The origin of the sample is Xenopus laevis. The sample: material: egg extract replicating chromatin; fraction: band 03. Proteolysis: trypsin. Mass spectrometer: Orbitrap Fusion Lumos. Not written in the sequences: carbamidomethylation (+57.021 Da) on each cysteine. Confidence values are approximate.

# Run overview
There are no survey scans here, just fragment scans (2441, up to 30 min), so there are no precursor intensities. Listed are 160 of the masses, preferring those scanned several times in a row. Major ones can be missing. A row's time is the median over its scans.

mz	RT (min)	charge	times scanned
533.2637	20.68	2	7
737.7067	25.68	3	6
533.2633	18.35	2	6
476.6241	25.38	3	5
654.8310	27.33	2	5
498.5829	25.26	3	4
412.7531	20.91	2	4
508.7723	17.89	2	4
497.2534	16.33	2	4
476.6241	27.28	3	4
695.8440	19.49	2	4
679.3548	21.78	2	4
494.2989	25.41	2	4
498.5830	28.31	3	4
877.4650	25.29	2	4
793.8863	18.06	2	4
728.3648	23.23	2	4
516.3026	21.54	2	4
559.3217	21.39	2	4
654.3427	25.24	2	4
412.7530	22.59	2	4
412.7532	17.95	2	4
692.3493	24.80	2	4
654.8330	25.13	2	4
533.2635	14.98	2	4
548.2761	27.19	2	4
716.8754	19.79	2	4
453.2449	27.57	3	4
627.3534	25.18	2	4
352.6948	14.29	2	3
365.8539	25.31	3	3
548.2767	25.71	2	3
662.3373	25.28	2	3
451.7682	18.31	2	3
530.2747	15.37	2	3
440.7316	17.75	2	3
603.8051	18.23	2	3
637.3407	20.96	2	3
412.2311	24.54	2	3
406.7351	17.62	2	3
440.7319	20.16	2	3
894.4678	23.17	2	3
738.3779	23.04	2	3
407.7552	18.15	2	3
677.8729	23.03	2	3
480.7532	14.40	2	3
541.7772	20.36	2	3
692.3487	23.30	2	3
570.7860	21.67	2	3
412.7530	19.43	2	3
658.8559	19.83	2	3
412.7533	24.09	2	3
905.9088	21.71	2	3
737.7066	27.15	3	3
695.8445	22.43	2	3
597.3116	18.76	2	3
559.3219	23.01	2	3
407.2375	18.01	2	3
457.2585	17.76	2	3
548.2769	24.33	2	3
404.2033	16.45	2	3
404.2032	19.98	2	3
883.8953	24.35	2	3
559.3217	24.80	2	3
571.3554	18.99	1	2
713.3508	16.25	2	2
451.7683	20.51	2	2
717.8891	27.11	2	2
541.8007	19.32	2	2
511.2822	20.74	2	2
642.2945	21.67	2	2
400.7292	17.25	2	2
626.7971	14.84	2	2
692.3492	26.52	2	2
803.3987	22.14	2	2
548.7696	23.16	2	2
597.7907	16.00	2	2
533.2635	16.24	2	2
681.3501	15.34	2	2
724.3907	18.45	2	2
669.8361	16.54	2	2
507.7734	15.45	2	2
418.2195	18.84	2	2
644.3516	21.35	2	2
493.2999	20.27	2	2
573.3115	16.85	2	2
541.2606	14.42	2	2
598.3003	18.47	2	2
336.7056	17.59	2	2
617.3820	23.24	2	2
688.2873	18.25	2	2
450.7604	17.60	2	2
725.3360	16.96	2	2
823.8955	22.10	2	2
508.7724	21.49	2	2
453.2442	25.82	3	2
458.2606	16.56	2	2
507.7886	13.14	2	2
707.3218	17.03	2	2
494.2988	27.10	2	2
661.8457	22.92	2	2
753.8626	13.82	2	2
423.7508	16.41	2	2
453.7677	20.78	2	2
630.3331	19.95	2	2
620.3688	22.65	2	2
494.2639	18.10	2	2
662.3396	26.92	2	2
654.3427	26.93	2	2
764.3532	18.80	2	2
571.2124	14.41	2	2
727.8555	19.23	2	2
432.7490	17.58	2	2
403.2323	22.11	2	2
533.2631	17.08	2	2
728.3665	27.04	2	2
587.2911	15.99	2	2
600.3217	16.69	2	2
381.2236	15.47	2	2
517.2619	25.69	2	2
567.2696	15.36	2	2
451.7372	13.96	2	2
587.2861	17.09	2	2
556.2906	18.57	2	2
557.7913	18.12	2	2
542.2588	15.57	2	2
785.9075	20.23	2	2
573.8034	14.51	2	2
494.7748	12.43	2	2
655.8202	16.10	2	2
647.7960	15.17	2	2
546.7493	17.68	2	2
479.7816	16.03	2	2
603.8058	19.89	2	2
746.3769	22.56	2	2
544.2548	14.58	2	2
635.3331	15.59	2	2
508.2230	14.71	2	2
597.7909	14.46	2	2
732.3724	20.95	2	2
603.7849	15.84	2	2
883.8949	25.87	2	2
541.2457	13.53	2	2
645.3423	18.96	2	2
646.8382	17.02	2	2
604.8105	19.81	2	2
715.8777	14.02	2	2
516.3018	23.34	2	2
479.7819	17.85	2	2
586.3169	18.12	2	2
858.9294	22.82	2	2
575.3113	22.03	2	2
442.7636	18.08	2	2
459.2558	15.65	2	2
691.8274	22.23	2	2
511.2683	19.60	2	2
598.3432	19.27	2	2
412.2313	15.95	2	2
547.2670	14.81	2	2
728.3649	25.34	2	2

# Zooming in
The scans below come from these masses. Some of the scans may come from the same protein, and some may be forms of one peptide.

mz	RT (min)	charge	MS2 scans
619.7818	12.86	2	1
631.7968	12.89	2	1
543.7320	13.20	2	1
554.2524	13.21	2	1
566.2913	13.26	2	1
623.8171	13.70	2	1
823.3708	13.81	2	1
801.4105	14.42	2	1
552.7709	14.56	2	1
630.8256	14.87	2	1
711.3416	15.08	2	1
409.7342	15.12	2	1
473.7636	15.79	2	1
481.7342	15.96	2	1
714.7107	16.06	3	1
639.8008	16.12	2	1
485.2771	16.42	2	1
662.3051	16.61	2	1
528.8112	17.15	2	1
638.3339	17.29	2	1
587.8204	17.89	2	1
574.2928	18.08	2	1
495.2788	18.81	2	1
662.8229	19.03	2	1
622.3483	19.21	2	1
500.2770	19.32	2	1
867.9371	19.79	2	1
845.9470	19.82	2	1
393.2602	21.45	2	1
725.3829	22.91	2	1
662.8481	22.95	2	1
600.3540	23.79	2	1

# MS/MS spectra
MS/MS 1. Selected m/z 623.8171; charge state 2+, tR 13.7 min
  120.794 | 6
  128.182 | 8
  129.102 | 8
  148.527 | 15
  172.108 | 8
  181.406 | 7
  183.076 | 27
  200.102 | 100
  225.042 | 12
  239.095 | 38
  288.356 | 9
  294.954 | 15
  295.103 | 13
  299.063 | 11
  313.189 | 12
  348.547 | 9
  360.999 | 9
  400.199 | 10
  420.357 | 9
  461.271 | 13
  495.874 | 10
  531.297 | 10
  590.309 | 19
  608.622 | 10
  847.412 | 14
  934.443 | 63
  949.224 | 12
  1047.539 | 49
Labelled peaks:
- 461.271: y4
- 590.309: y5
- 847.412: y7
- 934.443: y8
- 1047.539: y9
- 200.102: b2
- 313.189: b3
- 129.102: y1-H2O
- 183.076: b2-NH3
- 172.108: a2
Leading candidate: AQLSEQESQVK (very strong, 99%)
Source protein: a variant or close relative of Nuclear mitotic apparatus protein 1 S homeolog isoform X5 (numa1.S, A0A8J0U9W9)

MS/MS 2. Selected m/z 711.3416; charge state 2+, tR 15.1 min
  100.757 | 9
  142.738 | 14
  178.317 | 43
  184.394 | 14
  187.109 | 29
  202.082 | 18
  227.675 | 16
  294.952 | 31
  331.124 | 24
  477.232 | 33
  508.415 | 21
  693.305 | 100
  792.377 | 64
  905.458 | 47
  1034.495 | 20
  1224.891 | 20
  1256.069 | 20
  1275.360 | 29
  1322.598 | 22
Labelled peaks:
- 477.232: y4
- 693.305: y6
- 792.377: y7
- 905.458: y8
- 1034.495: y9
- 1322.598: y12
- 187.109: b2
- 202.082: int. SN
- 331.124: int. SNE
Leading candidate: VSSNELVSEENSK (very strong, 99%)
Source protein: Nuclear mitotic apparatus protein 1 S homeolog isoform X5 (numa1.S, A0A8J0U9W9)

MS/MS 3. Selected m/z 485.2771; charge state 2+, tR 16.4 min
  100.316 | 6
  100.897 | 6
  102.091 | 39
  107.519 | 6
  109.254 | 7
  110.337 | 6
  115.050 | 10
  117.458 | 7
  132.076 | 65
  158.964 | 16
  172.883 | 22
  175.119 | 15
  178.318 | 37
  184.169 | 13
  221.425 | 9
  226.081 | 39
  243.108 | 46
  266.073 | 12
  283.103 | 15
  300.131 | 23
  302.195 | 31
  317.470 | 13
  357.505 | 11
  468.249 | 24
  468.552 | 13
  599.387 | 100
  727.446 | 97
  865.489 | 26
Labelled peaks:
- 175.119: y1
- 599.387: y5
- 727.446: y7
- 243.108: b2
- 300.131: b3
- 226.081: b2-NH3
- 283.103: b3-NH3
Leading candidate: NQGAPTLIR (very strong, 98%)
Source protein: ATP-dependent RNA helicase FANCM (fancm.L, D5MDW0)

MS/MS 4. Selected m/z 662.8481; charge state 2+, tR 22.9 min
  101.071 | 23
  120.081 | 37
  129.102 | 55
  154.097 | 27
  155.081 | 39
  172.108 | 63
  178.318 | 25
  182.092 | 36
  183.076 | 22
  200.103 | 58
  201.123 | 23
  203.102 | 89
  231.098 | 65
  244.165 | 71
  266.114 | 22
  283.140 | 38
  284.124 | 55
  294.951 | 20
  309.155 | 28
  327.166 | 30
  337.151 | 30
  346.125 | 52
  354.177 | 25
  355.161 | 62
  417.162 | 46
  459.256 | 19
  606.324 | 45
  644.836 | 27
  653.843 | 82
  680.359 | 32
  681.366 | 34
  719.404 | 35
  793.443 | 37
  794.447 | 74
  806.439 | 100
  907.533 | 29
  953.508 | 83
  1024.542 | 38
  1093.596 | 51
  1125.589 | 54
Labelled peaks:
- 244.165: y2
- 459.256: y4
- 606.324: y5
- 719.404: y6
- 806.439: y7
- 953.508: y8
- 1024.542: y9
- 1125.589: y10
- 200.103: b2
- 129.102: y1-H2O
- 182.092: b2-H2O
- 183.076: b2-NH3
- 283.140: b3-H2O
- 284.124: b3-NH3
- 354.177: b4-H2O
- 355.161: b4-NH3
- 101.071: a1
- 172.108: a2
- 653.843: prec-H2O 2+
- 201.123: int. SI
- 120.081: immonium F
Leading candidate: QATAFSIFNTPK (very strong, 99%)
Source protein: Nuclear mitotic apparatus protein 1 S homeolog isoform X5 (numa1.S, A0A8J0U9W9)

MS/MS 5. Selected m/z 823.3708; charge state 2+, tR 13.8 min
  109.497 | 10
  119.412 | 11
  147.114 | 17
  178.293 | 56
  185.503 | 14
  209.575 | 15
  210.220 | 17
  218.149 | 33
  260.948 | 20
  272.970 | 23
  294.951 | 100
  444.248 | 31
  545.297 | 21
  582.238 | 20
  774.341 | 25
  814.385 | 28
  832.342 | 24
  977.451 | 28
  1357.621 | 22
Labelled peaks:
- 147.114: y1
- 218.149: y2
- 444.248: y4
- 545.297: y5
- 814.385: y8
- 977.451: y9
- 832.342: b7
Leading candidate: VSEESHYGPDTPEAK (strong, 90%)
Source protein: Nuclear mitotic apparatus protein 1 S homeolog isoform X5 (numa1.S, A0A8J0U9W9)

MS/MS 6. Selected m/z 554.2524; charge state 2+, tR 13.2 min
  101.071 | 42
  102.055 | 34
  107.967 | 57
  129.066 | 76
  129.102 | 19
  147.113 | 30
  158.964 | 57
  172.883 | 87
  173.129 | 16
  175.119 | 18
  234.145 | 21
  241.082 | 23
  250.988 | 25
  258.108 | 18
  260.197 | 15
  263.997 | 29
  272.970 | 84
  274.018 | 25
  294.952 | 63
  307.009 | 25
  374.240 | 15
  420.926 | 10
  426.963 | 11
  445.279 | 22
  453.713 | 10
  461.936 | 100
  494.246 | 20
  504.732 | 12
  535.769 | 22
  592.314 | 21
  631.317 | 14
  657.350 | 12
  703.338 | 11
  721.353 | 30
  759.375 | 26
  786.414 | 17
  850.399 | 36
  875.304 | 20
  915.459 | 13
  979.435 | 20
Labelled peaks:
- 147.113: y1
- 260.197: y2
- 374.240: y3
- 445.279: y4
- 592.314: y5
- 721.353: y6
- 850.399: y7
- 979.435: y8
- 129.066: b2
- 258.108: b3
- 129.102: y1-H2O
- 703.338: y6-H2O
- 101.071: a2
- 102.055: immonium E
Leading candidate: GAEEEM[Oxidation]ANLK (very strong, 99%)
Source protein: a variant or close relative of Nuclear mitotic apparatus protein 1 S homeolog isoform X5 (numa1.S, A0A8J0U9W9)

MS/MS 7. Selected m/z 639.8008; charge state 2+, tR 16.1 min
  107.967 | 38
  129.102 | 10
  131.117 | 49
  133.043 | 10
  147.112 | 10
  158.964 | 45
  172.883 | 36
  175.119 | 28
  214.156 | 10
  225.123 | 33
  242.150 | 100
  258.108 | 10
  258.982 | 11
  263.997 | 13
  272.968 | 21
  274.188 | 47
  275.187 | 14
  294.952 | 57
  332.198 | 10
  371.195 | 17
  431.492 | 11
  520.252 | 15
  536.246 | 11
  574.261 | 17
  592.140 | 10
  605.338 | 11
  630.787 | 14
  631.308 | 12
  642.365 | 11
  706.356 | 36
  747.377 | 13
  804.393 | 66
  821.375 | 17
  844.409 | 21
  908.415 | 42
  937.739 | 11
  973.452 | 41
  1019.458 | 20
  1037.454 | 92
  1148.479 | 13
Labelled peaks:
- 175.119: y1
- 274.188: y2
- 536.246: y4
- 706.356: y6
- 821.375: y7
- 908.415: y8
- 1037.454: y9
- 242.150: b2
- 371.195: b3
- 973.452: y9-CH4SO
- 1019.458: y9-H2O
- 1148.479: y10-NH3
- 574.261: y10-H2O 2+
- 225.123: b2-NH3
- 214.156: a2
- 258.108: int. QE
Leading candidate: LQESDGIM[Oxidation]DVR (strong, 95%)
Source protein: ATP-dependent RNA helicase FANCM (fancm.L, D5MDW0)

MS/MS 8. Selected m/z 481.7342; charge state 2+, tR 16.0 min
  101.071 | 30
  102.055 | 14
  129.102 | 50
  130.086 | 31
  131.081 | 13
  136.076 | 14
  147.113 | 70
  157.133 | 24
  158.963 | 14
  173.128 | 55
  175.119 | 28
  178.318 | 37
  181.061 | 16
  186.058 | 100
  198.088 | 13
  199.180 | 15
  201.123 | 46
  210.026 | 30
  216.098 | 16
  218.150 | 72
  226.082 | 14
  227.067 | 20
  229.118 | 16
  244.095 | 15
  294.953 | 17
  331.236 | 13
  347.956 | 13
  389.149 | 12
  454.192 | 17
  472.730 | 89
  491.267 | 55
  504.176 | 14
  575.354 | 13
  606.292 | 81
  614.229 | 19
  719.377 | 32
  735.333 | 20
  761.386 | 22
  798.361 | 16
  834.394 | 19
Labelled peaks:
- 147.113: y1
- 218.150: y2
- 331.236: y3
- 491.267: y4
- 606.292: y5
- 719.377: y6
- 834.394: y7
- 244.095: b2
- 129.102: y1-H2O
- 130.086: y1-NH3
- 201.123: y2-NH3
- 226.082: b2-H2O
- 227.067: b2-NH3
- 454.192: b4-H2O
- 614.229: b5-H2O
- 101.071: a1
- 216.098: a2
- 472.730: prec-H2O 2+
- 229.118: int. DL
- 389.149: int. LDC
- 504.176: int. DLDC
Leading candidate: QDLDCLAK (very strong, 99%)
Source protein: a variant or close relative of Nuclear mitotic apparatus protein 1 S homeolog isoform X5 (numa1.S, A0A8J0U9W9)

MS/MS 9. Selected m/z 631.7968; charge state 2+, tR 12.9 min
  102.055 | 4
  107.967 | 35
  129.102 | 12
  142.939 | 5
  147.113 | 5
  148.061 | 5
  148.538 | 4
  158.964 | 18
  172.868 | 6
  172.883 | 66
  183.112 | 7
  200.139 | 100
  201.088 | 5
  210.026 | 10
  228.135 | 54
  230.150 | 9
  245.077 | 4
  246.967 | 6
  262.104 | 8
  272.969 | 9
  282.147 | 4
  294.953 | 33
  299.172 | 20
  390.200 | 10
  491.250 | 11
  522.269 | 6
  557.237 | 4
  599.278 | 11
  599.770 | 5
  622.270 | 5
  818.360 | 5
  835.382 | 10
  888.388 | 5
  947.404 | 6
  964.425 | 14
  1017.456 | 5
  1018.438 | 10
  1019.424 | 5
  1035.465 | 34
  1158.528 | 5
Labelled peaks:
- 148.061: y1
- 262.104: y2
- 390.200: y3
- 491.250: y4
- 835.382: y7
- 964.425: y8
- 1035.465: y9
- 228.135: b2
- 299.172: b3
- 245.077: y2-NH3
- 818.360: y7-NH3
- 947.404: y8-NH3
- 1017.456: y9-H2O
- 1018.438: y9-NH3
- 282.147: b3-NH3
- 200.139: a2
- 201.088: int. AE
- 230.150: int. TK
- 102.055: immonium E
Leading candidate: NLAENTETKNE (very strong, 99%)
Source protein: Zinc finger protein 462 (znf462.L, A0A1L8HYI8)

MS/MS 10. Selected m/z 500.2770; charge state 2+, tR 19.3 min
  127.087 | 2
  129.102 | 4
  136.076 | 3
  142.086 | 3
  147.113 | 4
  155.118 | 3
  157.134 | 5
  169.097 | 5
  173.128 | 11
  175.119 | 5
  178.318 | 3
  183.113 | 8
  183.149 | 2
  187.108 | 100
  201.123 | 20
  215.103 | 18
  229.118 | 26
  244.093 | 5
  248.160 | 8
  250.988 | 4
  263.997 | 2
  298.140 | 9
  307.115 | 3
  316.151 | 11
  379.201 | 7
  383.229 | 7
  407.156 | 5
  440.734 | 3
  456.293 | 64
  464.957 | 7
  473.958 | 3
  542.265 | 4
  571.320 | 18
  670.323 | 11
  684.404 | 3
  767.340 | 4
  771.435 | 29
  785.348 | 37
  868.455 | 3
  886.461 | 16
Labelled peaks:
- 175.119: y1
- 456.293: y4
- 571.320: y5
- 684.404: y6
- 771.435: y7
- 886.461: y8
- 229.118: b2
- 316.151: b3
- 868.455: y8-H2O
- 298.140: b3-H2O
- 201.123: a2
- 169.097: int. PA
Leading candidate: LDSIDPALR (very strong, 99%)
Source protein: ATPase family AAA domain-containing protein 2B isoform X1 (atad2b.S, A0A8J1KW60)

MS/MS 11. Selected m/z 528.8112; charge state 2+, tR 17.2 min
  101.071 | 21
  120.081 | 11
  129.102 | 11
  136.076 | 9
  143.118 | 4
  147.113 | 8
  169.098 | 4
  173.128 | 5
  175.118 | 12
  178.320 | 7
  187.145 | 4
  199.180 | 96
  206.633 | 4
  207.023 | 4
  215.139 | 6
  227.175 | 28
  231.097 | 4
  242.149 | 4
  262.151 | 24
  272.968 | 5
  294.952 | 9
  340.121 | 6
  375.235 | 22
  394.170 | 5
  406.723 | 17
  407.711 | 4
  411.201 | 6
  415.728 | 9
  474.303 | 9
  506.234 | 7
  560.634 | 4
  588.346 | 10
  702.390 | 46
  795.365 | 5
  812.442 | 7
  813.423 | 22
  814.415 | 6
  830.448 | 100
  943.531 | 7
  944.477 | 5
Labelled peaks:
- 175.118: y1
- 262.151: y2
- 375.235: y3
- 474.303: y4
- 588.346: y5
- 702.390: y6
- 830.448: y7
- 415.728: y7 2+
- 943.531: y8
- 227.175: b2
- 812.442: y7-H2O
- 813.423: y7-NH3
- 406.723: y7-H2O 2+
- 199.180: a2
- 242.149: int. IQ
- 101.071: immonium Q
Leading candidate: LIQNNVLSR (very strong, 99%)
Source protein: ATP-dependent RNA helicase FANCM (fancm.L, D5MDW0)

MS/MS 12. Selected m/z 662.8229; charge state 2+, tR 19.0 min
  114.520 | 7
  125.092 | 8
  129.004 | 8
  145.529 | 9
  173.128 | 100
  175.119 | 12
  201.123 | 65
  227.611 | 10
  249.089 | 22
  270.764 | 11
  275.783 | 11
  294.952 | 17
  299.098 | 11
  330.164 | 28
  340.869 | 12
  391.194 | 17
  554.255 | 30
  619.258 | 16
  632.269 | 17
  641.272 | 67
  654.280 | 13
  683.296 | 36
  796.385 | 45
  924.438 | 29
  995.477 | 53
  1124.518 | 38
Labelled peaks:
- 175.119: y1
- 391.194: y3
- 554.255: y4
- 683.296: y5
- 796.385: y6
- 924.438: y7
- 995.477: y8
- 1124.518: y9
- 201.123: b2
- 330.164: b3
- 173.128: a2
Leading candidate: SLEAQLEYTDR (very strong, 99%)
Source protein: Nuclear mitotic apparatus protein 1 S homeolog isoform X5 (numa1.S, A0A8J0U9W9)

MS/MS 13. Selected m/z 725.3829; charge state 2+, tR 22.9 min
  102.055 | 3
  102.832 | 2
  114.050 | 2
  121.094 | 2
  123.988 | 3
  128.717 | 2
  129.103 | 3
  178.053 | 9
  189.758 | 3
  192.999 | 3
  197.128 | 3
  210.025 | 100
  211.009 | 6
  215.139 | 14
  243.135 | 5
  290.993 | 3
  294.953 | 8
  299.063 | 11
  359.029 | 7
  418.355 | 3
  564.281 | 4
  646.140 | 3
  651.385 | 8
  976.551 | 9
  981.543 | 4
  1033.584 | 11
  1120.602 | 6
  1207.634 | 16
Labelled peaks:
- 651.385: y5
- 976.551: y8
- 1120.602: y10
- 1207.634: y11
- 243.135: b2
- 102.055: a1
- 215.139: a2
Leading candidate: EISSGPEVISYLR (strong, 90%)
Source protein: ATP-dependent RNA helicase FANCM (fancm.L, D5MDW0)

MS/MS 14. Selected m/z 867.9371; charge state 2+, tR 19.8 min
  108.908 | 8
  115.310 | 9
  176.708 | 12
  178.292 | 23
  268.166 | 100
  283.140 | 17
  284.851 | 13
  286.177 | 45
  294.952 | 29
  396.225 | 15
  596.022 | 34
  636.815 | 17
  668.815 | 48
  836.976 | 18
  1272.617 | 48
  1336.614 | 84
Labelled peaks:
- 1336.614: y12
- 668.815: y12 2+
- 286.177: b3
- 1272.617: y12-CH4SO
- 636.815: y12-CH4SO 2+
- 268.166: b3-H2O
- 283.140: int. PGQ
- 396.225: int. LPGQ
Leading candidate: ATLLPGQIQDSM[Oxidation]TSTR (weak, 60%) / none of these (weak, 40%)
Source protein: Nuclear mitotic apparatus protein 1 S homeolog isoform X5 (numa1.S, A0A8J0U9W9), if the peptide is right

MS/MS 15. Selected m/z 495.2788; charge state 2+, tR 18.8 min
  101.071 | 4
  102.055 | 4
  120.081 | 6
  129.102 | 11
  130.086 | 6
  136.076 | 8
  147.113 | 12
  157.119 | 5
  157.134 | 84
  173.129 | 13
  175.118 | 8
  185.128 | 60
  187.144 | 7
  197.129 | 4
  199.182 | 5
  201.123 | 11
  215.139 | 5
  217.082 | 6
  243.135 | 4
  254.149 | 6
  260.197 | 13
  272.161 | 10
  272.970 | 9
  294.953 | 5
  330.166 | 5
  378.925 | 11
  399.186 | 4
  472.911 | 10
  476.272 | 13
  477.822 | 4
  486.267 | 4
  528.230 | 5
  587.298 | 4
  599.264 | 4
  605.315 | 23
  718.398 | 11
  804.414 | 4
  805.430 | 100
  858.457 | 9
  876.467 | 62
Labelled peaks:
- 147.113: y1
- 260.197: y2
- 476.272: y4
- 605.315: y5
- 718.398: y6
- 805.430: y7
- 876.467: y8
- 185.128: b2
- 272.161: b3
- 129.102: y1-H2O
- 130.086: y1-NH3
- 587.298: y5-H2O
- 858.457: y8-H2O
- 254.149: b3-H2O
- 157.134: a2
- 173.129: int. SL-CO
- 201.123: int. SL
- 215.139: int. LE-CO
- 217.082: int. ES
- 243.135: int. LE
- 330.166: int. SLE
- 102.055: immonium E
Leading candidate: IASLESELK (very strong, 99%)
Source protein: Nuclear mitotic apparatus protein 1 S homeolog isoform X5 (numa1.S, A0A8J0U9W9)

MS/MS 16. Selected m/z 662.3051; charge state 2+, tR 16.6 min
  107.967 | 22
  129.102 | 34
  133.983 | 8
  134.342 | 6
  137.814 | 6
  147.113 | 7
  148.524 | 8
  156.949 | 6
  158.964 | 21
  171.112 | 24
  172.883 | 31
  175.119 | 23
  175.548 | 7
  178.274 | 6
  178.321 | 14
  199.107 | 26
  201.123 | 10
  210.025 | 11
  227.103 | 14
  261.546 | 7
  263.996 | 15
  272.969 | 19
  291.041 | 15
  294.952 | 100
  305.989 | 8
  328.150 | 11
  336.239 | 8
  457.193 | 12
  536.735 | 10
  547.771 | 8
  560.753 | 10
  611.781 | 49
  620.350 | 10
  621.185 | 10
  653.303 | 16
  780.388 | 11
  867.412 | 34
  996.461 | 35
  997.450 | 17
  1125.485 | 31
Labelled peaks:
- 175.119: y1
- 620.350: y5
- 780.388: y6
- 867.412: y7
- 996.461: y8
- 1125.485: y9
- 611.781: y10 2+
- 199.107: b2
- 328.150: b3
- 457.193: b4
- 171.112: a2
- 653.303: prec-H2O 2+
Leading candidate: TPEESCAQVFR (very strong, 99%)
Source protein: ATPase family AAA domain-containing protein 2B isoform X1 (atad2b.S, A0A8J1KW60)

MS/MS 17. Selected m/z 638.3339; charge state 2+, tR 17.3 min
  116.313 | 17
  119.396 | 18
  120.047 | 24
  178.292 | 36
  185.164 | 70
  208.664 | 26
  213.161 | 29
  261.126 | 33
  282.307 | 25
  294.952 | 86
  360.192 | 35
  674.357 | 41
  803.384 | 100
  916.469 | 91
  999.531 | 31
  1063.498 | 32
Labelled peaks:
- 674.357: y7
- 803.384: y8
- 916.469: y9
- 1063.498: y10
- 213.161: b2
- 360.192: b3
- 185.164: a2
- 261.126: int. LM[Oxidation]
Leading candidate: VLM[Oxidation]IEAQAGEAK (strong, 90%)
Source protein: Nuclear mitotic apparatus protein 1 S homeolog isoform X5 (numa1.S, A0A8J0U9W9)

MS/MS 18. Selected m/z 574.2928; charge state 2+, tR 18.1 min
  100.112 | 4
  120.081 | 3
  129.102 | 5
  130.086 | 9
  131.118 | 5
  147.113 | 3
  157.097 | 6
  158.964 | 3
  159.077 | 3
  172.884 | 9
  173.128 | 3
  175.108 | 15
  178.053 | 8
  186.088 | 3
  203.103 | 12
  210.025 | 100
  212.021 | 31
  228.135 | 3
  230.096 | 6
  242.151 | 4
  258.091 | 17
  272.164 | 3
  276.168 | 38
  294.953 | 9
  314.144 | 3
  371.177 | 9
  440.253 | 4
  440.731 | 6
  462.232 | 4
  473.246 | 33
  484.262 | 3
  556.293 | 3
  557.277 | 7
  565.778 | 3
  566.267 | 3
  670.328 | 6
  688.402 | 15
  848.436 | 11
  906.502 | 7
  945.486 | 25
Labelled peaks:
- 276.168: y2
- 462.232: y4
- 688.402: y6
- 848.436: y7
- 945.486: y8
- 473.246: y8 2+
- 203.103: b2
- 175.108: a2
- 272.164: a3
- 565.778: prec-NH3 2+
- 371.177: int. PCI
- 484.262: int. PCIL
- 670.328: int. PCILAD
Leading candidate: TTPCILADTR (strong, 90%)
Source protein: ATP-dependent RNA helicase FANCM (fancm.L, D5MDW0)

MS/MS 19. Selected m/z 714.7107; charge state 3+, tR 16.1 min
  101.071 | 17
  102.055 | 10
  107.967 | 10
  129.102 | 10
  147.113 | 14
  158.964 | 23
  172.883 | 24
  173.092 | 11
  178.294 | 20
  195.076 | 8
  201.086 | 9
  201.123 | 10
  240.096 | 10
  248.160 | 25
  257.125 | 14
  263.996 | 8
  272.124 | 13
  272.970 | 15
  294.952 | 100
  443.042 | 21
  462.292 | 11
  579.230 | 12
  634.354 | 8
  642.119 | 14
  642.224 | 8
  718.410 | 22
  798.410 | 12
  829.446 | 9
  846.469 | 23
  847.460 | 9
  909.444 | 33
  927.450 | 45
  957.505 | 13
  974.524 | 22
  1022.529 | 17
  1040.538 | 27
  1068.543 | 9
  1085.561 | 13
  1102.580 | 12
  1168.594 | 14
Labelled peaks:
- 147.113: y1
- 248.160: y2
- 462.292: y4
- 718.410: y6
- 846.469: y7
- 974.524: y8
- 1102.580: y9
- 201.086: b2
- 272.124: b3
- 798.410: b7
- 927.450: b8
- 1040.538: b9
- 1168.594: b10
- 129.102: y1-H2O
- 829.446: y7-NH3
- 957.505: y8-NH3
- 1085.561: y9-NH3
- 909.444: b8-H2O
- 1022.529: b9-H2O
- 102.055: a1
- 173.092: a2
- 257.125: int. QQ
- 101.071: immonium Q
Leading candidate: EAALRQEEIQQQQQTITK (very strong, 99%)
Source protein: Nuclear mitotic apparatus protein 1 S homeolog isoform X5 (numa1.S, A0A8J0U9W9)

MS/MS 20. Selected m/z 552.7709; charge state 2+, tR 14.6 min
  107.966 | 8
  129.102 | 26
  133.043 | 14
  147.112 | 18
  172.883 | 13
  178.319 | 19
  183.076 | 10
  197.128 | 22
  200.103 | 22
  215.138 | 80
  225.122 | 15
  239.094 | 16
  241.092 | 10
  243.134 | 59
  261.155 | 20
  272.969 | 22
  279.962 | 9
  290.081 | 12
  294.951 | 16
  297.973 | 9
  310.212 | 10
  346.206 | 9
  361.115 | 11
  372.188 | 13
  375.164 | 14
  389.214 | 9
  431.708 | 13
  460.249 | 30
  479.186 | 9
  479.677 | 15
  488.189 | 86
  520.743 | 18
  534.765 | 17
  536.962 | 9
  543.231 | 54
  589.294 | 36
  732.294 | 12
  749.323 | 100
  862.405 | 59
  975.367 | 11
Labelled peaks:
- 147.112: y1
- 261.155: y2
- 389.214: y3
- 460.249: y4
- 589.294: y5
- 749.323: y6
- 375.164: y6 2+
- 862.405: y7
- 431.708: y7 2+
- 243.134: b2
- 129.102: y1-H2O
- 372.188: y3-NH3
- 732.294: y6-NH3
- 225.122: b2-H2O
- 215.138: a2
- 200.103: int. AQ
- 290.081: int. CE
- 361.115: int. CEA
- 133.043: immonium C(cam)
Leading candidate: ELICEAQNK (very strong, 99%)
Source protein: Nuclear mitotic apparatus protein 1 S homeolog isoform X5 (numa1.S, A0A8J0U9W9)

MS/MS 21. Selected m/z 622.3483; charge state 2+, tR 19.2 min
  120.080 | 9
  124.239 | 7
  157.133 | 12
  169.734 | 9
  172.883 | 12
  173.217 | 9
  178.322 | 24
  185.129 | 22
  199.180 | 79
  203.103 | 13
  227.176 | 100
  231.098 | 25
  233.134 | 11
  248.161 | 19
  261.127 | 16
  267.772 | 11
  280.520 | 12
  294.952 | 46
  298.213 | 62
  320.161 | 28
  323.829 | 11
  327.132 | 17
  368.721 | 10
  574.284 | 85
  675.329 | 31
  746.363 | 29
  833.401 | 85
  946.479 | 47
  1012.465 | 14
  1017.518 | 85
Labelled peaks:
- 248.161: y2
- 574.284: y6
- 675.329: y7
- 746.363: y8
- 833.401: y9
- 946.479: y10
- 1017.518: y11
- 227.176: b2
- 298.213: b3
- 199.180: a2
- 157.133: int. LA-CO
- 185.129: int. LA
- 327.132: int. PGGD
Leading candidate: ILALSATPGGDTK (very strong, 99%)
Source protein: ATP-dependent RNA helicase FANCM (fancm.L, D5MDW0)

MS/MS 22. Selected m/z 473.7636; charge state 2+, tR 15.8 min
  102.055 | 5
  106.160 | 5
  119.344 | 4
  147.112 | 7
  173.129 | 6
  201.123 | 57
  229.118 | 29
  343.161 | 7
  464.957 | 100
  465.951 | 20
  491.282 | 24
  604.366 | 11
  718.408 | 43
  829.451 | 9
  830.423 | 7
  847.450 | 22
Labelled peaks:
- 147.112: y1
- 491.282: y5
- 604.366: y6
- 718.408: y7
- 847.450: y8
- 229.118: b2
- 343.161: b3
- 830.423: y8-NH3
- 201.123: a2
- 102.055: immonium E
Leading candidate: VENLGSSLK (very strong, 99%)
Source protein: Nuclear mitotic apparatus protein 1 S homeolog isoform X5 (numa1.S, A0A8J0U9W9)

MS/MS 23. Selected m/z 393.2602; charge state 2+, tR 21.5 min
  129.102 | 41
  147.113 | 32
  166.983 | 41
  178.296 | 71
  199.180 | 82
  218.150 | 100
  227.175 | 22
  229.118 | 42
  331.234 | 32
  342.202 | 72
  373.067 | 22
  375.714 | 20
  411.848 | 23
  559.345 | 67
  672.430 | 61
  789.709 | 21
Labelled peaks:
- 147.113: y1
- 218.150: y2
- 331.234: y3
- 559.345: y5
- 672.430: y6
- 227.175: b2
- 342.202: b3
- 129.102: y1-H2O
- 199.180: a2
- 229.118: int. LD
Leading candidate: ILDLIAK (very strong, 99%)
Source protein: Nuclear mitotic apparatus protein 1 S homeolog isoform X5 (numa1.S, A0A8J0U9W9)

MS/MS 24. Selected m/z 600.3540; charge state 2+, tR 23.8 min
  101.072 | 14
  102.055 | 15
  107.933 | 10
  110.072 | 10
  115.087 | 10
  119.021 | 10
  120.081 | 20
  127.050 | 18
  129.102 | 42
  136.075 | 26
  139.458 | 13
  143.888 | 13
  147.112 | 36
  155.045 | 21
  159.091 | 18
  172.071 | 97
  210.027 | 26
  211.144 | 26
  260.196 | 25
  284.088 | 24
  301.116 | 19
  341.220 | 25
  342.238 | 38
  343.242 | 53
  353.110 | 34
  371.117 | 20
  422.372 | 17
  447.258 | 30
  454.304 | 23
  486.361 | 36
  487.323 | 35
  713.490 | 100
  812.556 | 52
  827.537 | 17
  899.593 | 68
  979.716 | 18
Labelled peaks:
- 147.112: y1
- 260.196: y2
- 487.323: y4
- 713.490: y6
- 812.556: y7
- 899.593: y8
- 172.071: b2
- 301.116: b3
- 129.102: y1-H2O
- 155.045: b2-NH3
- 284.088: b3-NH3
- 371.117: b4-NH3
- 341.220: int. LLN
- 454.304: int. LLNI
- 102.055: immonium E
Leading candidate: GNESVLLNIIK (very strong, 99%)
Source protein: Zinc finger protein 462 (znf462.L, A0A1L8HYI8)

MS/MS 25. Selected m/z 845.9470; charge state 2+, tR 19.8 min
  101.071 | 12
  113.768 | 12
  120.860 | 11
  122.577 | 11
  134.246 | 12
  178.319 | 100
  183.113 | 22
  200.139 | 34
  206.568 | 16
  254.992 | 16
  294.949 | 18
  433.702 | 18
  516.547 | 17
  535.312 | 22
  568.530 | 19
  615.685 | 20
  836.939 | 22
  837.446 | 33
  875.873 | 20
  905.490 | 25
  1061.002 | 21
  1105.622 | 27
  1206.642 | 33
Labelled peaks:
- 535.312: y5
- 905.490: y8
- 1105.622: y10
- 1206.642: y11
- 101.071: a1
- 200.139: a2
- 836.939: prec-H2O 2+
- 837.446: prec-NH3 2+
Leading candidate: QVQETSLQLETVTSK (strong, 90%)
Source protein: Nuclear mitotic apparatus protein 1 S homeolog isoform X5 (numa1.S, A0A8J0U9W9)

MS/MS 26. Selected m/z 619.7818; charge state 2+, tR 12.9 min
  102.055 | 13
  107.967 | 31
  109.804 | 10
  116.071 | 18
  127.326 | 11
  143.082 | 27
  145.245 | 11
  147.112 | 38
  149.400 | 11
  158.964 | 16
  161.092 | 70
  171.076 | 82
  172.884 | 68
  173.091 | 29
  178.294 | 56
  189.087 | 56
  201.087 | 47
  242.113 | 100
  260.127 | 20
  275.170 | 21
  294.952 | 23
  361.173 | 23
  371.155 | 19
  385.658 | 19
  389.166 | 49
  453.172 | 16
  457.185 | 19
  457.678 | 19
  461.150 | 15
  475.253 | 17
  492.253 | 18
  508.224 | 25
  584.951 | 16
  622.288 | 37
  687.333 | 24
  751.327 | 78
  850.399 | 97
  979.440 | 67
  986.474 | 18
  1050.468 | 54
Labelled peaks:
- 147.112: y1
- 275.170: y2
- 475.253: y4
- 622.288: y5
- 751.327: y6
- 850.399: y7
- 979.440: y8
- 1050.468: y9
- 189.087: b2
- 260.127: b3
- 389.166: b4
- 687.333: y6-CH4SO
- 986.474: y9-CH4SO
- 171.076: b2-H2O
- 242.113: b3-H2O
- 371.155: b4-H2O
- 161.092: a2
- 361.173: a4
- 173.091: int. TA
- 201.087: int. AE
- 102.055: immonium E
Leading candidate: STAEVEM[Oxidation]EAQK (very strong, 99%)
Source protein: Nuclear mitotic apparatus protein 1 S homeolog isoform X5 (numa1.S, A0A8J0U9W9)

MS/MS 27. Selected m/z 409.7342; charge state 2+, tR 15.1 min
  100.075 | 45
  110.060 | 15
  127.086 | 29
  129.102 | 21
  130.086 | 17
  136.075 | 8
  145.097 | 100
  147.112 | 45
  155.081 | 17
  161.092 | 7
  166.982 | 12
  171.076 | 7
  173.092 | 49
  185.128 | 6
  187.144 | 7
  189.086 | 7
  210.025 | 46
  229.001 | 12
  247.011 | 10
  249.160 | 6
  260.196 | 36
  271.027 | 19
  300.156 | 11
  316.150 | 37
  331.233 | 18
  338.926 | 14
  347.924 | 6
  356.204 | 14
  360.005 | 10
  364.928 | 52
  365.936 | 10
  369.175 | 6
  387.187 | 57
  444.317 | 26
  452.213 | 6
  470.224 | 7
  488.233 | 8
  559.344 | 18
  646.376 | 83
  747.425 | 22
Labelled peaks:
- 147.112: y1
- 260.196: y2
- 331.233: y3
- 444.317: y4
- 559.344: y5
- 646.376: y6
- 747.425: y7
- 173.092: b2
- 488.233: b5
- 129.102: y1-H2O
- 130.086: y1-NH3
- 155.081: b2-H2O
- 470.224: b5-H2O
- 145.097: a2
- 161.092: int. TS-CO
- 171.076: int. TS-H2O
- 185.128: int. LA
- 189.086: int. TS
- 300.156: int. DLA
- 316.150: int. SDL
- 387.187: int. SDLA
Leading candidate: ATSDLAIK (very strong, 99%)
Source protein: Nuclear mitotic apparatus protein 1 S homeolog isoform X5 (numa1.S, A0A8J0U9W9)

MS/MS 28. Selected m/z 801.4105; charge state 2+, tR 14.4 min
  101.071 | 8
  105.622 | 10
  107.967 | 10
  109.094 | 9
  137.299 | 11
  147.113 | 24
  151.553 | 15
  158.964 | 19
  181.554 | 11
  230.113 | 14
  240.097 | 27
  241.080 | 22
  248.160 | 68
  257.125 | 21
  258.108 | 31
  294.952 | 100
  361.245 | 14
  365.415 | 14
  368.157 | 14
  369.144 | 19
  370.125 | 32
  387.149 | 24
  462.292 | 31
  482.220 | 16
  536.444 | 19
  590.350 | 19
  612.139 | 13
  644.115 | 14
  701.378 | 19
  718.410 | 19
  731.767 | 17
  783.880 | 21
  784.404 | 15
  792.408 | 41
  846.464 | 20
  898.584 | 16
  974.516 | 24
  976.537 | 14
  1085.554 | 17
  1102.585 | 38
Relative to scan 19, the neutral mass is about 540.30 Da lighter. Recurring here: scan 19's y1, y2, y4, y6, y7, y8 and y9. Shifted by that mass: that scan's b7 to 258.108 (b2 here), b8 to 387.149 (b3 here).
Labelled peaks:
- 147.113: y1
- 248.160: y2
- 361.245: y3
- 462.292: y4
- 590.350: y5
- 718.410: y6
- 846.464: y7
- 974.516: y8
- 1102.585: y9
- 258.108: b2
- 387.149: b3
- 701.378: y6-NH3
- 1085.554: y9-NH3
- 240.097: b2-H2O
- 241.080: b2-NH3
- 369.144: b3-H2O
- 370.125: b3-NH3
- 482.220: b4-H2O
- 101.071: a1
- 230.113: a2
- 792.408: prec-H2O 2+
- 257.125: int. QQ
Leading candidate: QEEIQQQQQTITK (very strong, 99%)
Source protein: Nuclear mitotic apparatus protein 1 S homeolog isoform X5 (numa1.S, A0A8J0U9W9)

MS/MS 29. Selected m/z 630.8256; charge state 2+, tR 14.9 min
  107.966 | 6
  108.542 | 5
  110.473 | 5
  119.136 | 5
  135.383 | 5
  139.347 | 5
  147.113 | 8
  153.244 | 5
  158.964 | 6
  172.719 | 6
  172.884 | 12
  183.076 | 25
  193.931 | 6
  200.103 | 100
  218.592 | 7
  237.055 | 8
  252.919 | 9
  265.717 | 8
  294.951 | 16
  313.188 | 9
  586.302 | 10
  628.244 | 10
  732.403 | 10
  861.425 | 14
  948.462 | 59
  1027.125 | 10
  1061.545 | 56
Labelled peaks:
- 147.113: y1
- 861.425: y7
- 948.462: y8
- 1061.545: y9
- 200.103: b2
- 313.188: b3
- 586.302: y10-H2O 2+
- 183.076: b2-NH3
Leading candidate: AQLSEQESQLK (strong, 90%)
Source protein: Nuclear mitotic apparatus protein 1 S homeolog isoform X5 (numa1.S, A0A8J0U9W9)

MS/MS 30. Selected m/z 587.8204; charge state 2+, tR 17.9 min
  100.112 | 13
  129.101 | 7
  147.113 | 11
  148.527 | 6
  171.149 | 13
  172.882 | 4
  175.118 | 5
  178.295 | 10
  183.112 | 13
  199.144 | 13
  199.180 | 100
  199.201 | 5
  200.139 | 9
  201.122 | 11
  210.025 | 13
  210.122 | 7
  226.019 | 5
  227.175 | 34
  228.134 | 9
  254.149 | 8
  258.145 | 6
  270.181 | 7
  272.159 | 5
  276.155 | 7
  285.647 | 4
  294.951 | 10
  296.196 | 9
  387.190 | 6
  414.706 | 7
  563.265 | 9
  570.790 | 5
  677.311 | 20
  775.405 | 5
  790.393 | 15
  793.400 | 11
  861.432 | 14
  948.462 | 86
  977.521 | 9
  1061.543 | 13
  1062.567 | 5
Labelled peaks:
- 147.113: y1
- 276.155: y2
- 563.265: y5
- 677.311: y6
- 790.393: y7
- 861.432: y8
- 948.462: y9
- 1061.543: y10
- 227.175: b2
- 129.101: y1-H2O
- 258.145: y2-H2O
- 387.190: y3-H2O
- 296.196: b3-H2O
- 199.180: a2
- 183.112: int. LS-H2O
- 200.139: int. LN-CO
- 201.122: int. LS
- 228.134: int. LN
- 254.149: int. LSA-H2O
- 272.159: int. LSA
Leading candidate: LLSALNSAEEK (very strong, 99%)
Source protein: Nuclear mitotic apparatus protein 1 S homeolog isoform X5 (numa1.S, A0A8J0U9W9)

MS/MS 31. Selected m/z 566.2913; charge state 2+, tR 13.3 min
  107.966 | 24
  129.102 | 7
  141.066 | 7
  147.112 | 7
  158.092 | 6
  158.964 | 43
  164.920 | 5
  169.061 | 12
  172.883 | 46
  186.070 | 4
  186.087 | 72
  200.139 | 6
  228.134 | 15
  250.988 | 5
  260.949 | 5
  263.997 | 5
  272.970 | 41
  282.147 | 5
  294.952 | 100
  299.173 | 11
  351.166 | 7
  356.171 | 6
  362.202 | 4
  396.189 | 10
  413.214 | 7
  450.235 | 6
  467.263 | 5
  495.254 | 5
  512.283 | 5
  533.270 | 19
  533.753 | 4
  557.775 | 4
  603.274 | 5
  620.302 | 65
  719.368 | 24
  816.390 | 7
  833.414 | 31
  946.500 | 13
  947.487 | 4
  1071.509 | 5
Labelled peaks:
- 147.112: y1
- 362.202: y3
- 533.270: y5
- 620.302: y6
- 719.368: y7
- 833.414: y8
- 946.500: y9
- 186.087: b2
- 299.173: b3
- 413.214: b4
- 512.283: b5
- 129.102: y1-H2O
- 603.274: y6-NH3
- 816.390: y8-NH3
- 169.061: b2-NH3
- 282.147: b3-NH3
- 396.189: b4-NH3
- 495.254: b5-NH3
- 158.092: a2
- 557.775: prec-NH3 2+
- 200.139: int. NL-CO
- 228.134: int. NL
Leading candidate: ANLNVSGNNTK (very strong, 99%)
Source protein: ATP-dependent RNA helicase FANCM (fancm.L, D5MDW0)

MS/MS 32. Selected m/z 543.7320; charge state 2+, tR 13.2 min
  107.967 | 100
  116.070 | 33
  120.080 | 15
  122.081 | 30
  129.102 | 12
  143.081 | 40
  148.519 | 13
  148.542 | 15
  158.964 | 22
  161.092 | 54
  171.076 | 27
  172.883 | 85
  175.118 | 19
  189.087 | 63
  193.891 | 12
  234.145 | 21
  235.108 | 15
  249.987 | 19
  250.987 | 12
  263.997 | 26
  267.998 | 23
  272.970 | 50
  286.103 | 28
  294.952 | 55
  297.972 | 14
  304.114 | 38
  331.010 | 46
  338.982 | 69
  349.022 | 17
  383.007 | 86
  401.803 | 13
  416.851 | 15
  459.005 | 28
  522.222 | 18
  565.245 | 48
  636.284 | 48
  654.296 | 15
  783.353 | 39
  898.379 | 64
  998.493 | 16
Labelled peaks:
- 234.145: y2
- 565.245: y5
- 636.284: y6
- 783.353: y7
- 898.379: y8
- 189.087: b2
- 304.114: b3
- 522.222: b5
- 129.102: y1-H2O
- 171.076: b2-H2O
- 286.103: b3-H2O
- 161.092: a2
- 120.080: immonium F
Leading candidate: STDFASEDSK (very strong, 99%)
Source protein: ATP-dependent RNA helicase FANCM (fancm.L, D5MDW0)

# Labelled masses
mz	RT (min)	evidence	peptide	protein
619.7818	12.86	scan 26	STAEVEM[Oxidation]EAQK	numa1.S
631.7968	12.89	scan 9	NLAENTETKNE	znf462.L
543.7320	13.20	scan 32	STDFASEDSK	fancm.L
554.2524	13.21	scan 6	GAEEEM[Oxidation]ANLK	a variant or close relative of numa1.S
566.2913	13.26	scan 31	ANLNVSGNNTK	fancm.L
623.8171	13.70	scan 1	AQLSEQESQVK	a variant or close relative of numa1.S
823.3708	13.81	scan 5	VSEESHYGPDTPEAK	numa1.S
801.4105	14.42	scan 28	QEEIQQQQQTITK	numa1.S
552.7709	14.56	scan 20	ELICEAQNK	numa1.S
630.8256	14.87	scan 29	AQLSEQESQLK	numa1.S
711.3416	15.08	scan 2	VSSNELVSEENSK	numa1.S
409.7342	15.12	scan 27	ATSDLAIK	numa1.S
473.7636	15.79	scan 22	VENLGSSLK	numa1.S
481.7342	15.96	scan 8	QDLDCLAK	a variant or close relative of numa1.S
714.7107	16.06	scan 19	EAALRQEEIQQQQQTITK	numa1.S
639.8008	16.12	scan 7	LQESDGIM[Oxidation]DVR	fancm.L
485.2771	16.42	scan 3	NQGAPTLIR	fancm.L
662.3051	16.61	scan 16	TPEESCAQVFR	atad2b.S
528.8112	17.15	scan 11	LIQNNVLSR	fancm.L
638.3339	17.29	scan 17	VLM[Oxidation]IEAQAGEAK	numa1.S
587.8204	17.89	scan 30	LLSALNSAEEK	numa1.S
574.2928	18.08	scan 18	TTPCILADTR	fancm.L
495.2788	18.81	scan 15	IASLESELK	numa1.S
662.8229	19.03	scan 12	SLEAQLEYTDR	numa1.S
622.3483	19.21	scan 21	ILALSATPGGDTK	fancm.L
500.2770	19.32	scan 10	LDSIDPALR	atad2b.S
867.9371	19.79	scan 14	ATLLPGQIQDSM[Oxidation]TSTR (uncertain)	numa1.S, if the peptide is right
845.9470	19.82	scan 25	QVQETSLQLETVTSK	numa1.S
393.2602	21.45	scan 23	ILDLIAK	numa1.S
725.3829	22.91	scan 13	EISSGPEVISYLR	fancm.L
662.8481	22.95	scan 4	QATAFSIFNTPK	numa1.S
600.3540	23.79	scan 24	GNESVLLNIIK	znf462.L

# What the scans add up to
- Scans 1, 2, 4, 5, 6, 8, 12, 15, 17, 19, 20, 22, 23, 25, 26, 27, 28, 29 and 30: 19 peptides of Nuclear mitotic apparatus protein 1 S homeolog isoform X5 (numa1.S, A0A8J0U9W9) or of its close relatives. Scan 14 may belong here too.
- Scans 3, 7, 11, 13, 18, 21, 31 and 32: 8 peptides of ATP-dependent RNA helicase FANCM (fancm.L, D5MDW0). These scans cover residues 343-355, 417-425, 807-817, 909-919, 960-969, 1838-1846 and 1935-1957 of its 2166 residues.
- Scans 9 and 24: 2 peptides of Zinc finger protein 462 (znf462.L, A0A1L8HYI8). These scans cover residues 1321-1331 and 2453-2463 of its 2463 residues.
- Scans 10 and 16: 2 peptides of ATPase family AAA domain-containing protein 2B isoform X1 (atad2b.S, A0A8J1KW60). These scans cover residues 519-527 and 777-787 of its 1405 residues.